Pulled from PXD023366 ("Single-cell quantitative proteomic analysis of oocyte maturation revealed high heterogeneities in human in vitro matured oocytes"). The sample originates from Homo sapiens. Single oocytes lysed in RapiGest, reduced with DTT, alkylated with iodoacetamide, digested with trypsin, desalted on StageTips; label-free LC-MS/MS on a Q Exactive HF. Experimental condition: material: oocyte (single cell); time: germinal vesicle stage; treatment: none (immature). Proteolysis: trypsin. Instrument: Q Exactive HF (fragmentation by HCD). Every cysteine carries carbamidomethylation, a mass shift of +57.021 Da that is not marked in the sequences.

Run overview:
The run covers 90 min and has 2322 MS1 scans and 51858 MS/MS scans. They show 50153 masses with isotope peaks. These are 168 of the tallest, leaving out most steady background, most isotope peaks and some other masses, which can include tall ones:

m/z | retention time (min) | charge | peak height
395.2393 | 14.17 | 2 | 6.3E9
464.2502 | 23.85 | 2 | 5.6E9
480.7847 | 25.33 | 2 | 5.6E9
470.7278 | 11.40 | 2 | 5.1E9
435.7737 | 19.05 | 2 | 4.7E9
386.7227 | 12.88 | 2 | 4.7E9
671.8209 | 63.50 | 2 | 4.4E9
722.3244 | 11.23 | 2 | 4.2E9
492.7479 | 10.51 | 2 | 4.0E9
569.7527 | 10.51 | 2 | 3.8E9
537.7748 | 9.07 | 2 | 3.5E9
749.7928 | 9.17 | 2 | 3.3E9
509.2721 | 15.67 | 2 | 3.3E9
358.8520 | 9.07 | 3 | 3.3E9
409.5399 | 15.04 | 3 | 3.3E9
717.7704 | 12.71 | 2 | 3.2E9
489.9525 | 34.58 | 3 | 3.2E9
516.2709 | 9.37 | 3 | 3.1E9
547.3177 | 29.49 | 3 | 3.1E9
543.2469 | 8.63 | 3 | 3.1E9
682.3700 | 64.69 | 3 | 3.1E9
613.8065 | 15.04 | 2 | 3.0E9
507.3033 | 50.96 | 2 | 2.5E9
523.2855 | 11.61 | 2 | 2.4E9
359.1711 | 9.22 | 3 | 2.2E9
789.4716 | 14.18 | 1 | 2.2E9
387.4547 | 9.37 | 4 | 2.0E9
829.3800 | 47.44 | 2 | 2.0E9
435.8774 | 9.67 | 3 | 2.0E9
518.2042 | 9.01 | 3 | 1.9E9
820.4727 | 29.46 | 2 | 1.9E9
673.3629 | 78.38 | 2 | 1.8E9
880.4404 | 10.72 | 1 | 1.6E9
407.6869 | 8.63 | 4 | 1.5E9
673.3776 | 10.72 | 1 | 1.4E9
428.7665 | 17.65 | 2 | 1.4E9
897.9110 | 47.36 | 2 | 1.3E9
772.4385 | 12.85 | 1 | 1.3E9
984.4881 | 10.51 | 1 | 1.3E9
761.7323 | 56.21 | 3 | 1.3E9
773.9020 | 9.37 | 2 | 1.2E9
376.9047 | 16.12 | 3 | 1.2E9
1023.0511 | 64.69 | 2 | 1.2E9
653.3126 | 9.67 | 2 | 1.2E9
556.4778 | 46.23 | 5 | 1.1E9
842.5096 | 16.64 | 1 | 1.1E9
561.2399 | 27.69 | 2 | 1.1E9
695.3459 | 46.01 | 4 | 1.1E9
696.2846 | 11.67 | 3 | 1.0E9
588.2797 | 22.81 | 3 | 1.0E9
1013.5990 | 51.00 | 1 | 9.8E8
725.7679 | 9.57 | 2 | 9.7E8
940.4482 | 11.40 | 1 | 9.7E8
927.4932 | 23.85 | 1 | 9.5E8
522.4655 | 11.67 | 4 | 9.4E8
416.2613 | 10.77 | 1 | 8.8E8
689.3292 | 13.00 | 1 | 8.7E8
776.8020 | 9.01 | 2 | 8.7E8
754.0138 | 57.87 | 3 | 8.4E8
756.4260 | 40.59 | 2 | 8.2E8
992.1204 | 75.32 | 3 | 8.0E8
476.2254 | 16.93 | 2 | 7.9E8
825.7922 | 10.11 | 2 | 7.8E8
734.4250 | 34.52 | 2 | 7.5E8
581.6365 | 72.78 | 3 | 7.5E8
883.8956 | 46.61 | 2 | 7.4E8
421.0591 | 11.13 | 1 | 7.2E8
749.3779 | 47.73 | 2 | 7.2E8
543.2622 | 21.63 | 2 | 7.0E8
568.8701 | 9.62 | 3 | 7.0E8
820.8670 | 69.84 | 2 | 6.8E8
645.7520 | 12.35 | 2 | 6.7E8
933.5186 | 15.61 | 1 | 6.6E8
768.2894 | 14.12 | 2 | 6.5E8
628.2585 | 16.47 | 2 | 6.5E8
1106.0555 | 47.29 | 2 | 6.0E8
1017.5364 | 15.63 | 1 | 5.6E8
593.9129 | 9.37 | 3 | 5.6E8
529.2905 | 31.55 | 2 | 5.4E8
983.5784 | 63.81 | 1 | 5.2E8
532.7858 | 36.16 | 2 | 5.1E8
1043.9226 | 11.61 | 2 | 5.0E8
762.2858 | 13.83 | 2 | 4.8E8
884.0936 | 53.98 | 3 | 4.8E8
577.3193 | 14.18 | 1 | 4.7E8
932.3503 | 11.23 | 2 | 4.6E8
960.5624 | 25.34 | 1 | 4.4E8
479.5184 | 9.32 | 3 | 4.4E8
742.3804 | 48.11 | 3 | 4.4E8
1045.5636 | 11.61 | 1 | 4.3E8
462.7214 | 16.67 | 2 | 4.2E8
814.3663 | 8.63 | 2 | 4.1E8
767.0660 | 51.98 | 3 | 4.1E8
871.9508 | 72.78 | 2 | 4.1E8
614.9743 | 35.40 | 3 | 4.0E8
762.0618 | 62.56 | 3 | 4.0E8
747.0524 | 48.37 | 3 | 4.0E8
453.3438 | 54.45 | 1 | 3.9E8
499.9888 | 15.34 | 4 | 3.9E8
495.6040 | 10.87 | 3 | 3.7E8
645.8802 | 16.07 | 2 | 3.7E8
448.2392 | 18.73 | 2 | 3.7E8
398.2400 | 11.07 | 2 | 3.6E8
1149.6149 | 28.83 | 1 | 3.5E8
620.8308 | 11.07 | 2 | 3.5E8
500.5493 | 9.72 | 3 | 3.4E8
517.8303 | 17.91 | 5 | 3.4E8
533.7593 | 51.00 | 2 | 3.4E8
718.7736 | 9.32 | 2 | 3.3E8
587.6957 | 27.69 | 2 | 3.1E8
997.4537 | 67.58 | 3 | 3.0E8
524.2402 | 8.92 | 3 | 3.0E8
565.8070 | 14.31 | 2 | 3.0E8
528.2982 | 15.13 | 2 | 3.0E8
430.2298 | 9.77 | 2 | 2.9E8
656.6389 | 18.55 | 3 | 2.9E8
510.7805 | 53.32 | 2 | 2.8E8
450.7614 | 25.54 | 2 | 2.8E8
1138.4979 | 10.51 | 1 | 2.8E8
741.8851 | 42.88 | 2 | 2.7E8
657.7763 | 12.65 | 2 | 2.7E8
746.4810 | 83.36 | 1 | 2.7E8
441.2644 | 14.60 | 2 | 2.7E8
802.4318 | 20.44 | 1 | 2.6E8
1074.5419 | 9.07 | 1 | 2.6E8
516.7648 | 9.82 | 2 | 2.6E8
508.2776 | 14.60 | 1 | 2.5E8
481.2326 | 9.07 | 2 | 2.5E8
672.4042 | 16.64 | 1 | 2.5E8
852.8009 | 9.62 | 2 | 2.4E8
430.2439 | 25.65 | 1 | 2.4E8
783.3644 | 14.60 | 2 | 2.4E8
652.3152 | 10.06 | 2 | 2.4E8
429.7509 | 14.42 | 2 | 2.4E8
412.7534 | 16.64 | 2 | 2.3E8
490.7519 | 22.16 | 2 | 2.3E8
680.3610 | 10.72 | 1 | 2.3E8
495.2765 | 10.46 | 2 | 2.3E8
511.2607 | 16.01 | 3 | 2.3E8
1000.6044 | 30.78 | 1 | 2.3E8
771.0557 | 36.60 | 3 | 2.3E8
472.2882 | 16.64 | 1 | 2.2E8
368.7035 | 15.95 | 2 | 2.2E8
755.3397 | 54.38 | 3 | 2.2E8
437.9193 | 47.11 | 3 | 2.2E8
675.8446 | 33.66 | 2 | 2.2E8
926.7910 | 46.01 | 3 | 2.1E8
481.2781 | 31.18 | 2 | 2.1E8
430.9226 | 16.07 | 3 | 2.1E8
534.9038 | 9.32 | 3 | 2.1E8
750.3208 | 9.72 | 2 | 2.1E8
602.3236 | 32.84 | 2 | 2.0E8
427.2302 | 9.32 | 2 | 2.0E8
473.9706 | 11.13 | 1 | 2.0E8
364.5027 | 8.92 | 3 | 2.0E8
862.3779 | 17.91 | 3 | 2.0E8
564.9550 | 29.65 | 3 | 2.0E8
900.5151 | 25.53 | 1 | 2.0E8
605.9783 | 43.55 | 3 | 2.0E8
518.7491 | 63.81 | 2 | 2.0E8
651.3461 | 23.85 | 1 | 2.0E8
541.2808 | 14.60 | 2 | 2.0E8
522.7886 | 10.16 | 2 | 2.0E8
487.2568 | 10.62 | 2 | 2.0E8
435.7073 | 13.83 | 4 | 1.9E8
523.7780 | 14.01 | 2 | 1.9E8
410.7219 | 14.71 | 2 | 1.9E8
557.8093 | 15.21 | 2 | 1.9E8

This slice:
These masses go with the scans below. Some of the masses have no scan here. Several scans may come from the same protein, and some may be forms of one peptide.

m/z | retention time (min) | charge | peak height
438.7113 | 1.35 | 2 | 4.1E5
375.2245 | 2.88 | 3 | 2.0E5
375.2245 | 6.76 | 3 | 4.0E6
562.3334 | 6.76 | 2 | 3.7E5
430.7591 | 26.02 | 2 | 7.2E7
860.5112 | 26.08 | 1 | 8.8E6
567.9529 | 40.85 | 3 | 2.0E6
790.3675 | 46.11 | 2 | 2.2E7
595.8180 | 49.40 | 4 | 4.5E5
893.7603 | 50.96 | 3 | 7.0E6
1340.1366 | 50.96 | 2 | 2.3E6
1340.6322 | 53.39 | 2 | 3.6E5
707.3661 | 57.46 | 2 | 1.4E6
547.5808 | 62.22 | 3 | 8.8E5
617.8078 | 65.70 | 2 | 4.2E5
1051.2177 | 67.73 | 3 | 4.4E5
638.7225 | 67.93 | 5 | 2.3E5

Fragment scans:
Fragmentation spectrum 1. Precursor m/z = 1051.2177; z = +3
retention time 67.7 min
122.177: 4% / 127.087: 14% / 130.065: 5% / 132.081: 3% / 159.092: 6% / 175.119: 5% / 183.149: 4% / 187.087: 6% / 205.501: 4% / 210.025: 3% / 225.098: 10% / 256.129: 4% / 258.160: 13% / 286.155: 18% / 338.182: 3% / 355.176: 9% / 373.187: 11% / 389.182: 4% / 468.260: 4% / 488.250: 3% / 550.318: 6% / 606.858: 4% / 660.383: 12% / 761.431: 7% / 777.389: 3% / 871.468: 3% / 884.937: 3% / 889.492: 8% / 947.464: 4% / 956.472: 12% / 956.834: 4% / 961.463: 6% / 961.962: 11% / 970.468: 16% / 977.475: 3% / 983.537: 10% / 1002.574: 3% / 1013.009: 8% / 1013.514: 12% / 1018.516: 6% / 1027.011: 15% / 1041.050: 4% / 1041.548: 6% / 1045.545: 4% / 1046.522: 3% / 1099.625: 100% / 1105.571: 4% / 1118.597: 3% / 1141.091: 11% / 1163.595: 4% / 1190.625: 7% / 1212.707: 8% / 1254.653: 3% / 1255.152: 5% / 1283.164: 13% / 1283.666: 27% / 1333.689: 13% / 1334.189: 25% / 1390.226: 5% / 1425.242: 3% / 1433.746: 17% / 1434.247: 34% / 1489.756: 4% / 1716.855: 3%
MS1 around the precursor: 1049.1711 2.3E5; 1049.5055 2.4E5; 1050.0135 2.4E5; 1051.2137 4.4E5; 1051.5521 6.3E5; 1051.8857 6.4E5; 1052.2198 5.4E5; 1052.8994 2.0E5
Interpreted peaks: 159.09: Imm-W; 175.12: y(1); 225.10: internal SH; 256.13: internal TPG; 258.16: a(2); 286.16: b(2); 338.18: internal SHL; 355.18: b(3)-H2O; 373.19: b(3); 468.26: b(4)-H2O; 488.25: internal WSLT; 550.32: y(10)^2+; 606.86: y(11)^2+; 660.38: y(6); 761.43: y(7); 871.47: b(8); 889.49: y(8); 961.46: b(17)-H2O^2+; 961.96: b(17)-NH3^2+; 970.47: b(17)^2+; 983.54: y(17)^2+; 1002.57: y(9); 1027.01: b(18)^2+; 1041.05: y(18)^2+; 1041.55: y(18)^2+ M+1; 1045.55: p-NH3^3+; 1099.63: y(10); 1105.57: y(19)^2+; 1141.09: y(20)^2+; 1190.63: y(21)^2+; 1212.71: y(11); 1254.65: y(22)^2+; 1255.15: y(22)^2+ M+1; 1283.16: y(23)^2+; 1283.67: y(23)^2+ M+1; 1333.69: y(24)^2+; 1334.19: y(24)^2+ M+1; 1390.23: y(25)^2+; 1425.24: y(26)-NH3^2+; 1433.75: y(26)^2+; 1434.25: y(26)^2+ M+1; 1489.76: b(13)
Top hit: VWSLTGQVAEDRFPESHLPIQTPGAFLR (firm)

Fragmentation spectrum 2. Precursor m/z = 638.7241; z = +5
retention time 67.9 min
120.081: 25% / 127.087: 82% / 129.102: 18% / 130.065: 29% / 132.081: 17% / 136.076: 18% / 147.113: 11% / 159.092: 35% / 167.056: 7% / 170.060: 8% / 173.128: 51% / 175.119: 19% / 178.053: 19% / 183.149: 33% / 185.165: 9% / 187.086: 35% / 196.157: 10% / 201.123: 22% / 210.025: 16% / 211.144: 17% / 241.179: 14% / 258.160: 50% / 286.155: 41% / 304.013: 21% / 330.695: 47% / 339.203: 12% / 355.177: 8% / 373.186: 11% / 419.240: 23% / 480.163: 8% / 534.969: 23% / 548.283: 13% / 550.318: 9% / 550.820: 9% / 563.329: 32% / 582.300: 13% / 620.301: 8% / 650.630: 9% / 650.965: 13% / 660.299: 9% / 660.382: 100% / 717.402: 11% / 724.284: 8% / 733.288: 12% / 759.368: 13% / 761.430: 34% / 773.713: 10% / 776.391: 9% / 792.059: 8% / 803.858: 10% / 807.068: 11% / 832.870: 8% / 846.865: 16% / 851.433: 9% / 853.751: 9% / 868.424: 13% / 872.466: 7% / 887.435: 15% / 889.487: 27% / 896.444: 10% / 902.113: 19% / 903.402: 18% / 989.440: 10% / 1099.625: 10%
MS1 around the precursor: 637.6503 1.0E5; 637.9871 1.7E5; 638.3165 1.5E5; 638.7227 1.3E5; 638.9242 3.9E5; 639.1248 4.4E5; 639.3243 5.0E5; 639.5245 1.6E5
Interpreted peaks: 120.08: Imm-F; 159.09: Imm-W; 173.13: internal SL-CO; 175.12: y(1); 183.15: internal LP-CO; 201.12: internal SL; 211.14: internal LP; 258.16: a(2); 286.16: b(2); 330.70: y(6)^2+; 339.20: internal PIQ; 355.18: b(3)-H2O; 373.19: b(3); 550.32: y(10)^2+; 550.82: y(10)^2+ M+1; 563.33: y(5); 660.38: y(6); 761.43: y(7); 773.71: y(20)^3+; 868.42: y(23)^3+; 872.47: y(8)-NH3; 889.49: y(8); 902.11: y(24)^3+; 989.44: b(17)^2+; 1099.63: y(10)
Top hit: VWSLTGQVAEDRFPESHLPIQTPGAFLR with a potassium ion in place of a proton (+37.956 Da) (unlocalised) (tentative)

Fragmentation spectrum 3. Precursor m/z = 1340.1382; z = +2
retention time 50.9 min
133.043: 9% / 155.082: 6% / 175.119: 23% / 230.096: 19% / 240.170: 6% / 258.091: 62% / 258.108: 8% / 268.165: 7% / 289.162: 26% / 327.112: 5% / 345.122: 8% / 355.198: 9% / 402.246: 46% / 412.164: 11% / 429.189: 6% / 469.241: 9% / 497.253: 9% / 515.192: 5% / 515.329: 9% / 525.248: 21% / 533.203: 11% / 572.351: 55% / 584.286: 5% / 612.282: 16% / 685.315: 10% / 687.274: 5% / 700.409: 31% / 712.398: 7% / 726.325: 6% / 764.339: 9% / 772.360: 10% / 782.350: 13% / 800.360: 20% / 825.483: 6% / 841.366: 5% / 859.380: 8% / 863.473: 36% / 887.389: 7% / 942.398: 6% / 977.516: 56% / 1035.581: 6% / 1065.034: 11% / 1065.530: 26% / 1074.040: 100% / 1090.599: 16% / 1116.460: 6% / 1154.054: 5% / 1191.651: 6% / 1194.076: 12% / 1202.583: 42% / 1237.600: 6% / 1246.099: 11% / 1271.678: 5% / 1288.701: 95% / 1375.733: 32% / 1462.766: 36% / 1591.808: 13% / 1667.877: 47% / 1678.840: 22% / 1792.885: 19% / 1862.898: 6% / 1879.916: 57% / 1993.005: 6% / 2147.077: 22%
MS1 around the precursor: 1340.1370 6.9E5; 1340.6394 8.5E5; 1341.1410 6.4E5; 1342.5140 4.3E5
Interpreted peaks: 133.04: Imm-C(cam); 155.08: internal PG; 175.12: y(1); 230.10: internal PC-CO; 258.09: internal PC; 258.11: b(3)-H2O; 268.17: internal PGI; 289.16: y(2); 327.11: internal SPC-H2O; 345.12: internal SPC; 355.20: internal PGIS; 402.25: y(3); 412.16: internal PCPG; 469.24: internal PGISN; 515.19: b(5)-H2O; 515.33: y(4); 525.25: internal PCPGI; 533.20: b(5); 572.35: y(5); 612.28: internal PCPGIS; 687.27: b(7); 700.41: y(6); 772.36: a(8); 782.35: b(8)-H2O; 800.36: b(8); 863.47: y(7); 887.39: b(9); 977.52: y(8); 1065.03: y(20)-H2O^2+; 1065.53: y(20)-NH3^2+; 1074.04: y(20)^2+; 1090.60: y(9); 1154.05: y(21)^2+; 1191.65: y(10); 1194.08: y(22)-NH3^2+; 1202.58: y(22)^2+; 1246.10: y(23)^2+; 1271.68: y(11)-NH3; 1288.70: y(11); 1375.73: y(12); 1462.77: y(13); 1591.81: y(14); 1678.84: y(15); 1792.89: y(16); 1862.90: y(17)-NH3; 1879.92: y(17); 1993.01: y(18); 2147.08: y(20)
Top hit: STSPCPGISNSESSPTLNYQGILNR (firm)

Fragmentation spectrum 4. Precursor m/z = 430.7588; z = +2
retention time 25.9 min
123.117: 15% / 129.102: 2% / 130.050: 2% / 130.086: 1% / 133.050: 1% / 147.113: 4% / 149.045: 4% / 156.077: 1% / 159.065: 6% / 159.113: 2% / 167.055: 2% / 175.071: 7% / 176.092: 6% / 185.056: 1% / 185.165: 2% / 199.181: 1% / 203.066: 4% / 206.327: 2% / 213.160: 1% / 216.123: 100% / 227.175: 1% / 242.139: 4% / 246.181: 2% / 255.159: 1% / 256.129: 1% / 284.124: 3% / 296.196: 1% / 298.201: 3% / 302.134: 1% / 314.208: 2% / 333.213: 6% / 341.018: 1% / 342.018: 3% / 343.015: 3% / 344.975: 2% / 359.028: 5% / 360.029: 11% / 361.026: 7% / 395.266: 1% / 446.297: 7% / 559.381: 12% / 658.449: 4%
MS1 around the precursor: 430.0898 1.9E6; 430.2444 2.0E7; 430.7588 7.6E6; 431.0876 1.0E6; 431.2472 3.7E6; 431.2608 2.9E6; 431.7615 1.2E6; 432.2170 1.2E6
Interpreted peaks: 129.10: y(1)-H2O; 130.09: y(1)-NH3; 147.11: y(1); 175.07: a(2); 185.06: b(2)-H2O; 203.07: b(2); 246.18: y(2); 284.12: b(3)-H2O; 296.20: internal ILS-H2O; 302.13: b(3); 314.21: internal ILS; 333.21: y(3); 446.30: y(4); 559.38: y(5); 658.45: y(6)
Top hit: DSVILSVK (firm)

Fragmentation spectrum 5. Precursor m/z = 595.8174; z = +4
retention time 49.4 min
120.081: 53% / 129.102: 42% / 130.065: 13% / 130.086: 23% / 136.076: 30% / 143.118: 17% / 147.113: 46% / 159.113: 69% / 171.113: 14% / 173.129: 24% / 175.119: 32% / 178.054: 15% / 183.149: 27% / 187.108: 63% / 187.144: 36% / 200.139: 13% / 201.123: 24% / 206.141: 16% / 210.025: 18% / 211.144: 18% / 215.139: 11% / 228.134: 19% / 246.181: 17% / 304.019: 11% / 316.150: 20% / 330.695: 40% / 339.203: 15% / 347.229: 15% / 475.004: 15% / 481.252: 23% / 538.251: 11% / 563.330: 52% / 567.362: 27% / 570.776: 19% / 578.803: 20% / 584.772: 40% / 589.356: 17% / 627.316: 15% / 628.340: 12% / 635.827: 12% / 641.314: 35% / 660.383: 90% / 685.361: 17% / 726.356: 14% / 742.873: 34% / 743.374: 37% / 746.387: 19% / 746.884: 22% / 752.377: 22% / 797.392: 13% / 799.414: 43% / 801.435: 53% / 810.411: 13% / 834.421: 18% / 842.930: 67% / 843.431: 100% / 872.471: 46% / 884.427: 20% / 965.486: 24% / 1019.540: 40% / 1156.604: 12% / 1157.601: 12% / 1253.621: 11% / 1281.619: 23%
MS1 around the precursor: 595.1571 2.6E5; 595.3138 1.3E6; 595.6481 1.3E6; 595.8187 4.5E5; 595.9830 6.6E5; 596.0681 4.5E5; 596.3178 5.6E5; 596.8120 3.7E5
Compared with scan 1, this peptide measures about 771.39 Da lighter. Recurring here: scan 1's y(1) and y(6). Shifted by that mass, divided by the ion's charge: that scan's b(17)^2+ to 584.77 (b(10)^2+ here), b(18)^2+ to 641.31 (b(11)^2+ here).
Interpreted peaks: 120.08: Imm-F; 143.12: a(2); 171.11: b(2); 175.12: y(1); 330.70: y(6)^2+; 339.20: internal PIQ; 563.33: y(5); 584.77: b(10)^2+; 641.31: b(11)^2+; 660.38: y(6); 746.39: b(13)^2+; 746.88: b(13)^2+ M+1; 797.39: b(7)-H2O; 810.41: b(14)^2+; 1253.62: a(11); 1281.62: b(11)
Top hit: VAEDRFPESHLPIQTPGAFLR (good)

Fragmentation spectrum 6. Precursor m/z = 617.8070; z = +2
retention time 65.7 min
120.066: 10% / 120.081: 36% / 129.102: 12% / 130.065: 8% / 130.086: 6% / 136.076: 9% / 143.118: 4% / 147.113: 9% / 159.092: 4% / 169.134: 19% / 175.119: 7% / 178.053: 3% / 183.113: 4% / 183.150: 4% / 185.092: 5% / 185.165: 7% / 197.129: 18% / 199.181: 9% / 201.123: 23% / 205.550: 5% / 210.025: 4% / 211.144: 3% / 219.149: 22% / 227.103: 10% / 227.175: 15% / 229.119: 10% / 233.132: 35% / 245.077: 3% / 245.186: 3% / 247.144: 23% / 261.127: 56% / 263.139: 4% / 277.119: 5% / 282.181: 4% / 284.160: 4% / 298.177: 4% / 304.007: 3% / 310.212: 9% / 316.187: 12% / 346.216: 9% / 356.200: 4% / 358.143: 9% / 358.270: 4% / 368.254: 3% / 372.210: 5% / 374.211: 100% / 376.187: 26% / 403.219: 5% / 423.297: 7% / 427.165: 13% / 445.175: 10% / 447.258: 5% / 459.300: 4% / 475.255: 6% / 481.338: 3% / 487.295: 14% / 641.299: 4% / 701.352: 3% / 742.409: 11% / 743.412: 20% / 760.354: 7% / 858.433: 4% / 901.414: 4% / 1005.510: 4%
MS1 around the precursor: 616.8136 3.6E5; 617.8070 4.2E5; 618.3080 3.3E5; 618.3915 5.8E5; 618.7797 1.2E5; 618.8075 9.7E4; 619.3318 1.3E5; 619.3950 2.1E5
Interpreted peaks: 120.07: y(1); 120.08: Imm-F; 201.12: y(2)-H2O; 219.15: a(2); 247.14: b(2); 284.16: internal SPV; 298.18: y(3)-H2O; 316.19: y(3); 358.14: internal PEM; 376.19: b(3); 403.22: y(4); 445.18: internal PEMS; 447.26: a(4); 475.26: b(4); 641.30: internal PEMSPV; 701.35: b(6); 760.35: y(7); 901.41: b(8)-H2O
Top hit: VFEVPEMSPVT (firm)

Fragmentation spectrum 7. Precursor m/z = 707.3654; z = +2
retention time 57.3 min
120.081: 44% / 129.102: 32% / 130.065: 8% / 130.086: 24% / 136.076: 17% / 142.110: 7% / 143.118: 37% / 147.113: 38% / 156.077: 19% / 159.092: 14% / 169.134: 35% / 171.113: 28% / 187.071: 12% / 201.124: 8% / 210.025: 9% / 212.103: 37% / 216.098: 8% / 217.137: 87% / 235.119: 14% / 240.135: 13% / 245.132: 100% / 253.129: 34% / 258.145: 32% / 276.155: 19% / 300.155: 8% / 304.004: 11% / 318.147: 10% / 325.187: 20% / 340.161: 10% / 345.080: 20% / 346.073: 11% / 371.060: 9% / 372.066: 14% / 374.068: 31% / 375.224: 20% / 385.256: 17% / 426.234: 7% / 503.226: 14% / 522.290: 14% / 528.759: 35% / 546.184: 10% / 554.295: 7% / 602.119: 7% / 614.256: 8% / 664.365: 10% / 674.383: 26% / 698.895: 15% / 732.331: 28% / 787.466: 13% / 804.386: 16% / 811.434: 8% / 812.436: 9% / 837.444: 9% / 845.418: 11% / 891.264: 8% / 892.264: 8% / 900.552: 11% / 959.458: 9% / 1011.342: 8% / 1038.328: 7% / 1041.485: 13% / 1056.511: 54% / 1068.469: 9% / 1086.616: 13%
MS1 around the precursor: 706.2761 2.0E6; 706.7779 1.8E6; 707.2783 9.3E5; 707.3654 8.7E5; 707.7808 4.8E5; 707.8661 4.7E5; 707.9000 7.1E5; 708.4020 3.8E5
Interpreted peaks: 136.08: Imm-Y; 156.08: y(1); 217.14: a(2); 235.12: y(2)-H2O; 245.13: b(2); 253.13: y(2); 325.19: internal IPN; 340.16: y(3); 426.23: internal PNIT; 503.23: y(4); 528.76: y(9)^2+; 554.30: internal PNITQ; 614.26: y(5)-NH3; 732.33: y(6); 845.42: y(7); 959.46: y(8); 1056.51: y(9)
Top hit: LMIPNITQYSPH (firm)

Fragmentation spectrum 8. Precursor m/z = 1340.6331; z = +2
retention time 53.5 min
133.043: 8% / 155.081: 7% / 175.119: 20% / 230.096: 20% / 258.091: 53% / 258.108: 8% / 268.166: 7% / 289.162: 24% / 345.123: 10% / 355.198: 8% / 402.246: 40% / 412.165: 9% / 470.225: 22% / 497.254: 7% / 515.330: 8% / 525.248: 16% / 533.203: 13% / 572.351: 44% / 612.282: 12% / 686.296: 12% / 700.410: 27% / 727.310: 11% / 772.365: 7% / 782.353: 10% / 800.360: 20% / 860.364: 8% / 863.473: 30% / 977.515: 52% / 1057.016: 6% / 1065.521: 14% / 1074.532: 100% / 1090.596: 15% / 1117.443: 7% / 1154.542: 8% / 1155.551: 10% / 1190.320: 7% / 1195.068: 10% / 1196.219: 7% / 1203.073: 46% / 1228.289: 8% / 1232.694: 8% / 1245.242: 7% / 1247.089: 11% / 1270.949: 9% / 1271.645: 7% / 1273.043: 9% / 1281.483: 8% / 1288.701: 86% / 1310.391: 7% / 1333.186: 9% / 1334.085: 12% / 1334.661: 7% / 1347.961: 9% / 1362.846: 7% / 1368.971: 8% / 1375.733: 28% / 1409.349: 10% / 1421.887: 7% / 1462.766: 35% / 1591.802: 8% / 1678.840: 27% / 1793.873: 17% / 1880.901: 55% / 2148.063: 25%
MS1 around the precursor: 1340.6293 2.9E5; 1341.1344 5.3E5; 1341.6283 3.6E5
Against scan 3, this peptide measures about 0.99 Da heavier. Shared peaks include that scan's y(7), y(8), y(9), y(11), y(12), y(13), y(14) and y(15). Moved by the same mass, divided by the ion's charge: that scan's y(16) to 1793.87, y(17) to 1880.90, y(20) to 2148.06, y(20)^2+ to 1074.53, y(21)^2+ to 1154.54.
Interpreted peaks: 133.04: Imm-C(cam); 155.08: internal PG; 175.12: y(1); 230.10: internal PC-CO; 258.09: internal PC; 258.11: b(3)-H2O; 268.17: internal PGI; 289.16: y(2); 345.12: internal SPC; 355.20: internal PGIS; 402.25: y(3); 412.17: internal PCPG; 470.23: internal PGISN[Deamidated]; 515.33: y(4); 525.25: internal PCPGI; 533.20: b(5); 572.35: y(5); 612.28: internal PCPGIS; 700.41: y(6); 772.37: a(8); 782.35: b(8)-H2O; 800.36: b(8); 863.47: y(7); 977.52: y(8); 1065.52: y(20)-H2O^2+; 1074.53: y(20)^2+; 1090.60: y(9); 1154.54: y(21)^2+; 1203.07: y(22)^2+; 1288.70: y(11); 1375.73: y(12); 1462.77: y(13); 1591.80: y(14); 1678.84: y(15); 1793.87: y(16); 1880.90: y(17); 2148.06: y(20)
Top hit: STSPCPGISN[Deamidated]SESSPTLNYQGILNR (firm)

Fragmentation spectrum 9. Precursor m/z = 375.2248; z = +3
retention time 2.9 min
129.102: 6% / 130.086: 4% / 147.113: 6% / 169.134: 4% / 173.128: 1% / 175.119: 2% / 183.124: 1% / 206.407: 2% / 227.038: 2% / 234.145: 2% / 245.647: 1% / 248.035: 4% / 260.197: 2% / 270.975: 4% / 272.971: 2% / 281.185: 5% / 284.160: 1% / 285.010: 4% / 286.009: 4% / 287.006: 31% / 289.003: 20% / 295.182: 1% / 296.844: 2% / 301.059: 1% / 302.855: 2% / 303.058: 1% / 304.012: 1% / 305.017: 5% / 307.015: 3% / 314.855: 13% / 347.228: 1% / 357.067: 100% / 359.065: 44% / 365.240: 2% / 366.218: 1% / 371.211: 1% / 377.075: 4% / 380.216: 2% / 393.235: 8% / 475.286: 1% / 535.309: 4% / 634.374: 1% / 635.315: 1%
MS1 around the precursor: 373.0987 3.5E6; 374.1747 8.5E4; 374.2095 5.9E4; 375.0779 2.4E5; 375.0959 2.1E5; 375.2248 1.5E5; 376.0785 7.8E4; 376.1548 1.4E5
Interpreted peaks: 129.10: y(1)-H2O; 130.09: y(1)-NH3; 147.11: y(1); 234.15: y(2); 245.65: b(4)^2+; 295.18: b(5)^2+; 347.23: y(3); 365.24: a(3); 366.22: y(7)^2+; 380.22: b(7)-H2O^2+; 393.24: b(3); 535.31: y(5); 634.37: y(6)
Top hit: RVHPVSTLSK (good)

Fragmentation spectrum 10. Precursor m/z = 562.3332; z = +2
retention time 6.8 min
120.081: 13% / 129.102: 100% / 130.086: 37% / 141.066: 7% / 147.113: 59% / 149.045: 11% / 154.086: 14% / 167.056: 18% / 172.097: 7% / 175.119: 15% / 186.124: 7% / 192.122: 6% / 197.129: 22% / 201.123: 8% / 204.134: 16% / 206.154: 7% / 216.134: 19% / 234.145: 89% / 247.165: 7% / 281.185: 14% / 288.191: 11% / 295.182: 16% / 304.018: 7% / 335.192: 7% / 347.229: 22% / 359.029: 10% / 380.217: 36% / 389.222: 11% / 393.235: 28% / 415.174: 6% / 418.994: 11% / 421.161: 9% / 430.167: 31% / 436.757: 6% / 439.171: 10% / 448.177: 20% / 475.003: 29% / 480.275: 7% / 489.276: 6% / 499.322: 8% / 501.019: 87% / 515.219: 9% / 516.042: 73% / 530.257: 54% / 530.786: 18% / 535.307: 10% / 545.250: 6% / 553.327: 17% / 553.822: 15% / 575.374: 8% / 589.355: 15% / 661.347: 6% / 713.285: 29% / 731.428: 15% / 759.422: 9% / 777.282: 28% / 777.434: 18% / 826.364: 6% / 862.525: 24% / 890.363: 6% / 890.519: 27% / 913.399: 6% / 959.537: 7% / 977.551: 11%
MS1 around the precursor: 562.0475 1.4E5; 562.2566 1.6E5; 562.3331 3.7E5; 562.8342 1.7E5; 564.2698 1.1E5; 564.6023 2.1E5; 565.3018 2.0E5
The same neutral mass as scan 9, in a different charge state, but 4 min later. The peaks in common include that scan's b(3), b(5)^2+, y(1), y(2), y(3) and y(5).
Interpreted peaks: 129.10: y(1)-H2O; 130.09: y(1)-NH3; 147.11: y(1); 216.13: y(2)-H2O; 234.15: y(2); 295.18: b(5)^2+; 347.23: y(3); 380.22: b(7)-H2O^2+; 389.22: b(7)^2+; 393.24: b(3); 436.76: b(8)-H2O^2+; 480.28: b(9)-H2O^2+; 489.28: b(9)^2+; 535.31: y(5); 553.33: p-H2O^2+; 553.82: p-NH3^2+; 589.36: b(5); 731.43: y(7); 759.42: b(7)-H2O; 777.43: b(7); 862.53: a(8); 890.52: b(8); 959.54: b(9)-H2O; 977.55: b(9)
Top hit: RVHPVSTLSK (firm)

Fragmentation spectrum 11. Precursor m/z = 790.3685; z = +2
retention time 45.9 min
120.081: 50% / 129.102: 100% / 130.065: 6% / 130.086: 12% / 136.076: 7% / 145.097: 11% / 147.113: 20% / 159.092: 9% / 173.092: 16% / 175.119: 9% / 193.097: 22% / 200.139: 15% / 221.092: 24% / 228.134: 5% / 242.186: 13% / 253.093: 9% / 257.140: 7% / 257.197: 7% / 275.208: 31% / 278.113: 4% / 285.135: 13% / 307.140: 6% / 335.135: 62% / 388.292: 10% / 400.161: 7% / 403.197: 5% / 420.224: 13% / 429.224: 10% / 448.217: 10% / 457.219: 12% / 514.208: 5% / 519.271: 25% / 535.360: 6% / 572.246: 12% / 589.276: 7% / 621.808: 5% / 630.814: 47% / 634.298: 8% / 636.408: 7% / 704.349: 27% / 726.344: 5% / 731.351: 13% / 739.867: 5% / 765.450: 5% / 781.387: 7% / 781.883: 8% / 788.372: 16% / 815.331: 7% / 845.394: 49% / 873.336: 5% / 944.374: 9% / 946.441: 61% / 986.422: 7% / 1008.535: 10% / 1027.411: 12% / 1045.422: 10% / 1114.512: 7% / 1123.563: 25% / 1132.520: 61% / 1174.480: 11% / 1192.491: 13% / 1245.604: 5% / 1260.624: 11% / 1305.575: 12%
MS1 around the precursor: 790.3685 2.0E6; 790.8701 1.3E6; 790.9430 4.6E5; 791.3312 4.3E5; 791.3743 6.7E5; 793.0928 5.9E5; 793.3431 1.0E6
Interpreted peaks: 136.08: Imm-Y; 159.09: Imm-W; 175.12: y(1); 193.10: a(2); 221.09: b(2); 307.14: a(3); 335.14: b(3); 420.22: a(4); 448.22: b(4); 519.27: y(4); 634.30: b(5); 731.35: y(6); 788.37: y(7); 845.39: y(8); 946.44: b(9); 1245.60: y(11)
Top hit: GYNIWTGGPDACLR (firm)

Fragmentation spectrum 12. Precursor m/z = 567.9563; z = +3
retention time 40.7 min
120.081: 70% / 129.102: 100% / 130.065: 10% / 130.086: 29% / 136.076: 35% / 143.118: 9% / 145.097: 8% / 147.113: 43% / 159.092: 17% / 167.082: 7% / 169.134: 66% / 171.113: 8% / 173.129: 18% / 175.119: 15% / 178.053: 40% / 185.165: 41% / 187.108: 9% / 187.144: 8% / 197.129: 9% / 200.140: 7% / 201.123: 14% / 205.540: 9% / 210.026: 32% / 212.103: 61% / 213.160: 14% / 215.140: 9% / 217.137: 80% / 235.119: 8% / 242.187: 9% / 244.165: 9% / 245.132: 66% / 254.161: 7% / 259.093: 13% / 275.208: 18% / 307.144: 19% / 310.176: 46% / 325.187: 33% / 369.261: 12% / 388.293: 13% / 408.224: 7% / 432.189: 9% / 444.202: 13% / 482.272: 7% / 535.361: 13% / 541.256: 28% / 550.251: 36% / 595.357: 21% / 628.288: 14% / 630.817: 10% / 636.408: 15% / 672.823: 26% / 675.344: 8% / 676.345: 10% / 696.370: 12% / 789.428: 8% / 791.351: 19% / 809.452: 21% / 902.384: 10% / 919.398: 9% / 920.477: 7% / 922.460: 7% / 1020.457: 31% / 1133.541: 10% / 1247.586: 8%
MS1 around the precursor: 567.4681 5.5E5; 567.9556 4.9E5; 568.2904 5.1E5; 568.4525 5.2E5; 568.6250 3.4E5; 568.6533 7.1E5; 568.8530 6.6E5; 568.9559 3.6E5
Relative to scan 7, this peptide measures about 288.13 Da heavier. The peaks in common include scan 7's b(2). Moved by the same mass: that scan's y(1) to 444.20 (y(3) here), y(2) to 541.26 (y(4) here), y(3) to 628.29 (y(5) here), y(4) to 791.35 (y(6) here), y(6) to 1020.46 (y(8) here).
Interpreted peaks: 129.10: y(1)-H2O; 130.09: y(1)-NH3; 136.08: Imm-Y; 147.11: y(1); 217.14: a(2); 245.13: b(2); 307.14: y(2); 325.19: internal IPN; 444.20: y(3); 541.26: y(4); 628.29: y(5); 672.82: y(11)^2+; 791.35: y(6); 902.38: y(7)-NH3; 1020.46: y(8); 1133.54: y(9); 1247.59: y(10)
Top hit: LMIPNITQYSPHCK (firm)

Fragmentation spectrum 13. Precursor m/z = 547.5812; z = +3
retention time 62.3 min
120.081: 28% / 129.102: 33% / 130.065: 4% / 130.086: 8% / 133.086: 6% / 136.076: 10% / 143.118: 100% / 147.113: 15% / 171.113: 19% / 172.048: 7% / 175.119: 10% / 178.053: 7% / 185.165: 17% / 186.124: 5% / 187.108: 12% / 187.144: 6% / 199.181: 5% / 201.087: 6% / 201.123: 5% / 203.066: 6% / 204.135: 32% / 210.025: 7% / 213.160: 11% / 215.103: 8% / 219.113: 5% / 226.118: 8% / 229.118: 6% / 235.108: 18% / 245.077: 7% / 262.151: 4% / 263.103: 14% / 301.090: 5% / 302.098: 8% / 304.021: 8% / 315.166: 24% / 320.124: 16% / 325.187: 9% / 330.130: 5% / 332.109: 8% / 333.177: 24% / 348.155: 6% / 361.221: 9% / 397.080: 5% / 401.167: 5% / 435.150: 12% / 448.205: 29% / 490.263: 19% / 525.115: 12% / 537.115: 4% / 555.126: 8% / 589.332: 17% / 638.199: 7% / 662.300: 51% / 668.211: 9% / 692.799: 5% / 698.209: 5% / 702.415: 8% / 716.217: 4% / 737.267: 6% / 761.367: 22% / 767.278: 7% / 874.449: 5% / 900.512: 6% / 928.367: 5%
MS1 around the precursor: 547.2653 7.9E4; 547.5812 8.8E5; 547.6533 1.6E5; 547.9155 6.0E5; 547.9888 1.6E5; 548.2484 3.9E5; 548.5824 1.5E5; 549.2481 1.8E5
Interpreted peaks: 129.10: y(1)-H2O; 130.09: y(1)-NH3; 143.12: a(2); 147.11: y(1); 171.11: b(2); 185.17: internal LV-CO; 186.12: y(2)-H2O; 187.11: y(2)-NH3; 201.12: internal LS; 203.07: internal SD; 204.14: y(2); 213.16: internal LV; 215.10: internal VD; 245.08: internal DE; 302.10: internal DEG; 315.17: y(3)-H2O; 330.13: internal DVD; 333.18: y(3); 401.17: internal VDEG; 448.21: y(4); 537.12: b(5)-H2O; 555.13: b(5); 662.30: y(6); 668.21: b(6); 761.37: y(7); 767.28: b(7); 874.45: y(8)
Top hit: GLSDELVLVDVDEGK with an iron(III) ion in place of three protons (+52.911 Da); the site is not settled (good)

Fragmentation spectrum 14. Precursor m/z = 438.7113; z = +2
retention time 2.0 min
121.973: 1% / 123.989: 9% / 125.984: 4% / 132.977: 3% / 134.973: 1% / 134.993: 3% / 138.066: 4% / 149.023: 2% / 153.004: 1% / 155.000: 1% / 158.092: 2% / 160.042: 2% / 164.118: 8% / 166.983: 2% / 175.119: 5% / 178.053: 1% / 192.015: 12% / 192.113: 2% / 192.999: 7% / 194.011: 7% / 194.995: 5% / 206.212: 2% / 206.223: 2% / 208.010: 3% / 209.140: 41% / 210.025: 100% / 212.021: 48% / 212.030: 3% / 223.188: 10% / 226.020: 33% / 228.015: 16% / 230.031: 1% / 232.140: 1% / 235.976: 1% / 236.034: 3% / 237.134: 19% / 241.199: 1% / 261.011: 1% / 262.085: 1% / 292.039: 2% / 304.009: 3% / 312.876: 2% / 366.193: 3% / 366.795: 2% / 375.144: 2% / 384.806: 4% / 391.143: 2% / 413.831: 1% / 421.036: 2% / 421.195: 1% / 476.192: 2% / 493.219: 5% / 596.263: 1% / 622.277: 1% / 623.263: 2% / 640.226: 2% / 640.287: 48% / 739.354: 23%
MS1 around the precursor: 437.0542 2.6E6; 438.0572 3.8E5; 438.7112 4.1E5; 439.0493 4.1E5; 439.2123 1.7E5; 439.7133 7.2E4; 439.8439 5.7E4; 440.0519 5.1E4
Interpreted peaks: 158.09: y(1)-NH3; 175.12: y(1); 209.14: a(2); 232.14: y(2); 237.13: b(2); 366.19: b(3)-H2O; 375.14: y(3)-NH3; 476.19: y(4)-NH3; 493.22: y(4); 622.28: y(5)-H2O; 623.26: y(5)-NH3; 640.29: y(5); 739.35: y(6)
Top hit: HVFTCGR (firm)

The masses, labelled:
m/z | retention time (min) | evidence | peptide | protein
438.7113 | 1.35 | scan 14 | HVFTCGR | TLE6
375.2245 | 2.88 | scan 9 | RVHPVSTLSK | LDHAL6A
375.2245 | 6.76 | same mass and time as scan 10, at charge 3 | RVHPVSTLSK | LDHAL6A
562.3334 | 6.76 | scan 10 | RVHPVSTLSK | LDHAL6A
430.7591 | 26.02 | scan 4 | DSVILSVK | TLE6
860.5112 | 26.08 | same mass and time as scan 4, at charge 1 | DSVILSVK | TLE6
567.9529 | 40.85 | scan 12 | LMIPNITQYSPHCK | LDHAL6A
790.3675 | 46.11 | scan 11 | GYNIWTGGPDACLR | TLE6
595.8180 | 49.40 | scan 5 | VAEDRFPESHLPIQTPGAFLR | TLE6
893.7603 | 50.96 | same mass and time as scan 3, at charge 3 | STSPCPGISNSESSPTLNYQGILNR | TLE6
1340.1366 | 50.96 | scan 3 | STSPCPGISNSESSPTLNYQGILNR | TLE6
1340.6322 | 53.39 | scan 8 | STSPCPGISN[Deamidated]SESSPTLNYQGILNR | TLE6
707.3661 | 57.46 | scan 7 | LMIPNITQYSPH | LDHAL6A
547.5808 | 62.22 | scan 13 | GLSDELVLVDVDEGK with an iron(III) ion in place of three protons (+52.911 Da) (unlocalised) | LDHAL6A
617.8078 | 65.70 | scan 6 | VFEVPEMSPVT | TLE6
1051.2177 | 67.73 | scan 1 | VWSLTGQVAEDRFPESHLPIQTPGAFLR | TLE6
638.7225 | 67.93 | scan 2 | VWSLTGQVAEDRFPESHLPIQTPGAFLR and a potassium ion in place of a proton (+37.956 Da), position not fixed by the fragments (only a guess) | TLE6, if the peptide is right

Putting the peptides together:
- Scans 1, 3, 4, 5, 6, 8, 11 and 14: 7 peptides of Transducin-like enhancer protein 6 (TLE6, Q9H808). These scans cover residues 15-39, 300-306, 311-338, 431-444, 501-508 and 536-546 of its 572 residues. Scan 2 may belong here too.
- Scans 7, 9, 10, 12 and 13: 4 peptides of L-lactate dehydrogenase A-like 6A (LDHAL6A, Q6ZMR3). These scans cover residues 43-57, 119-132 and 269-278 of its 332 residues.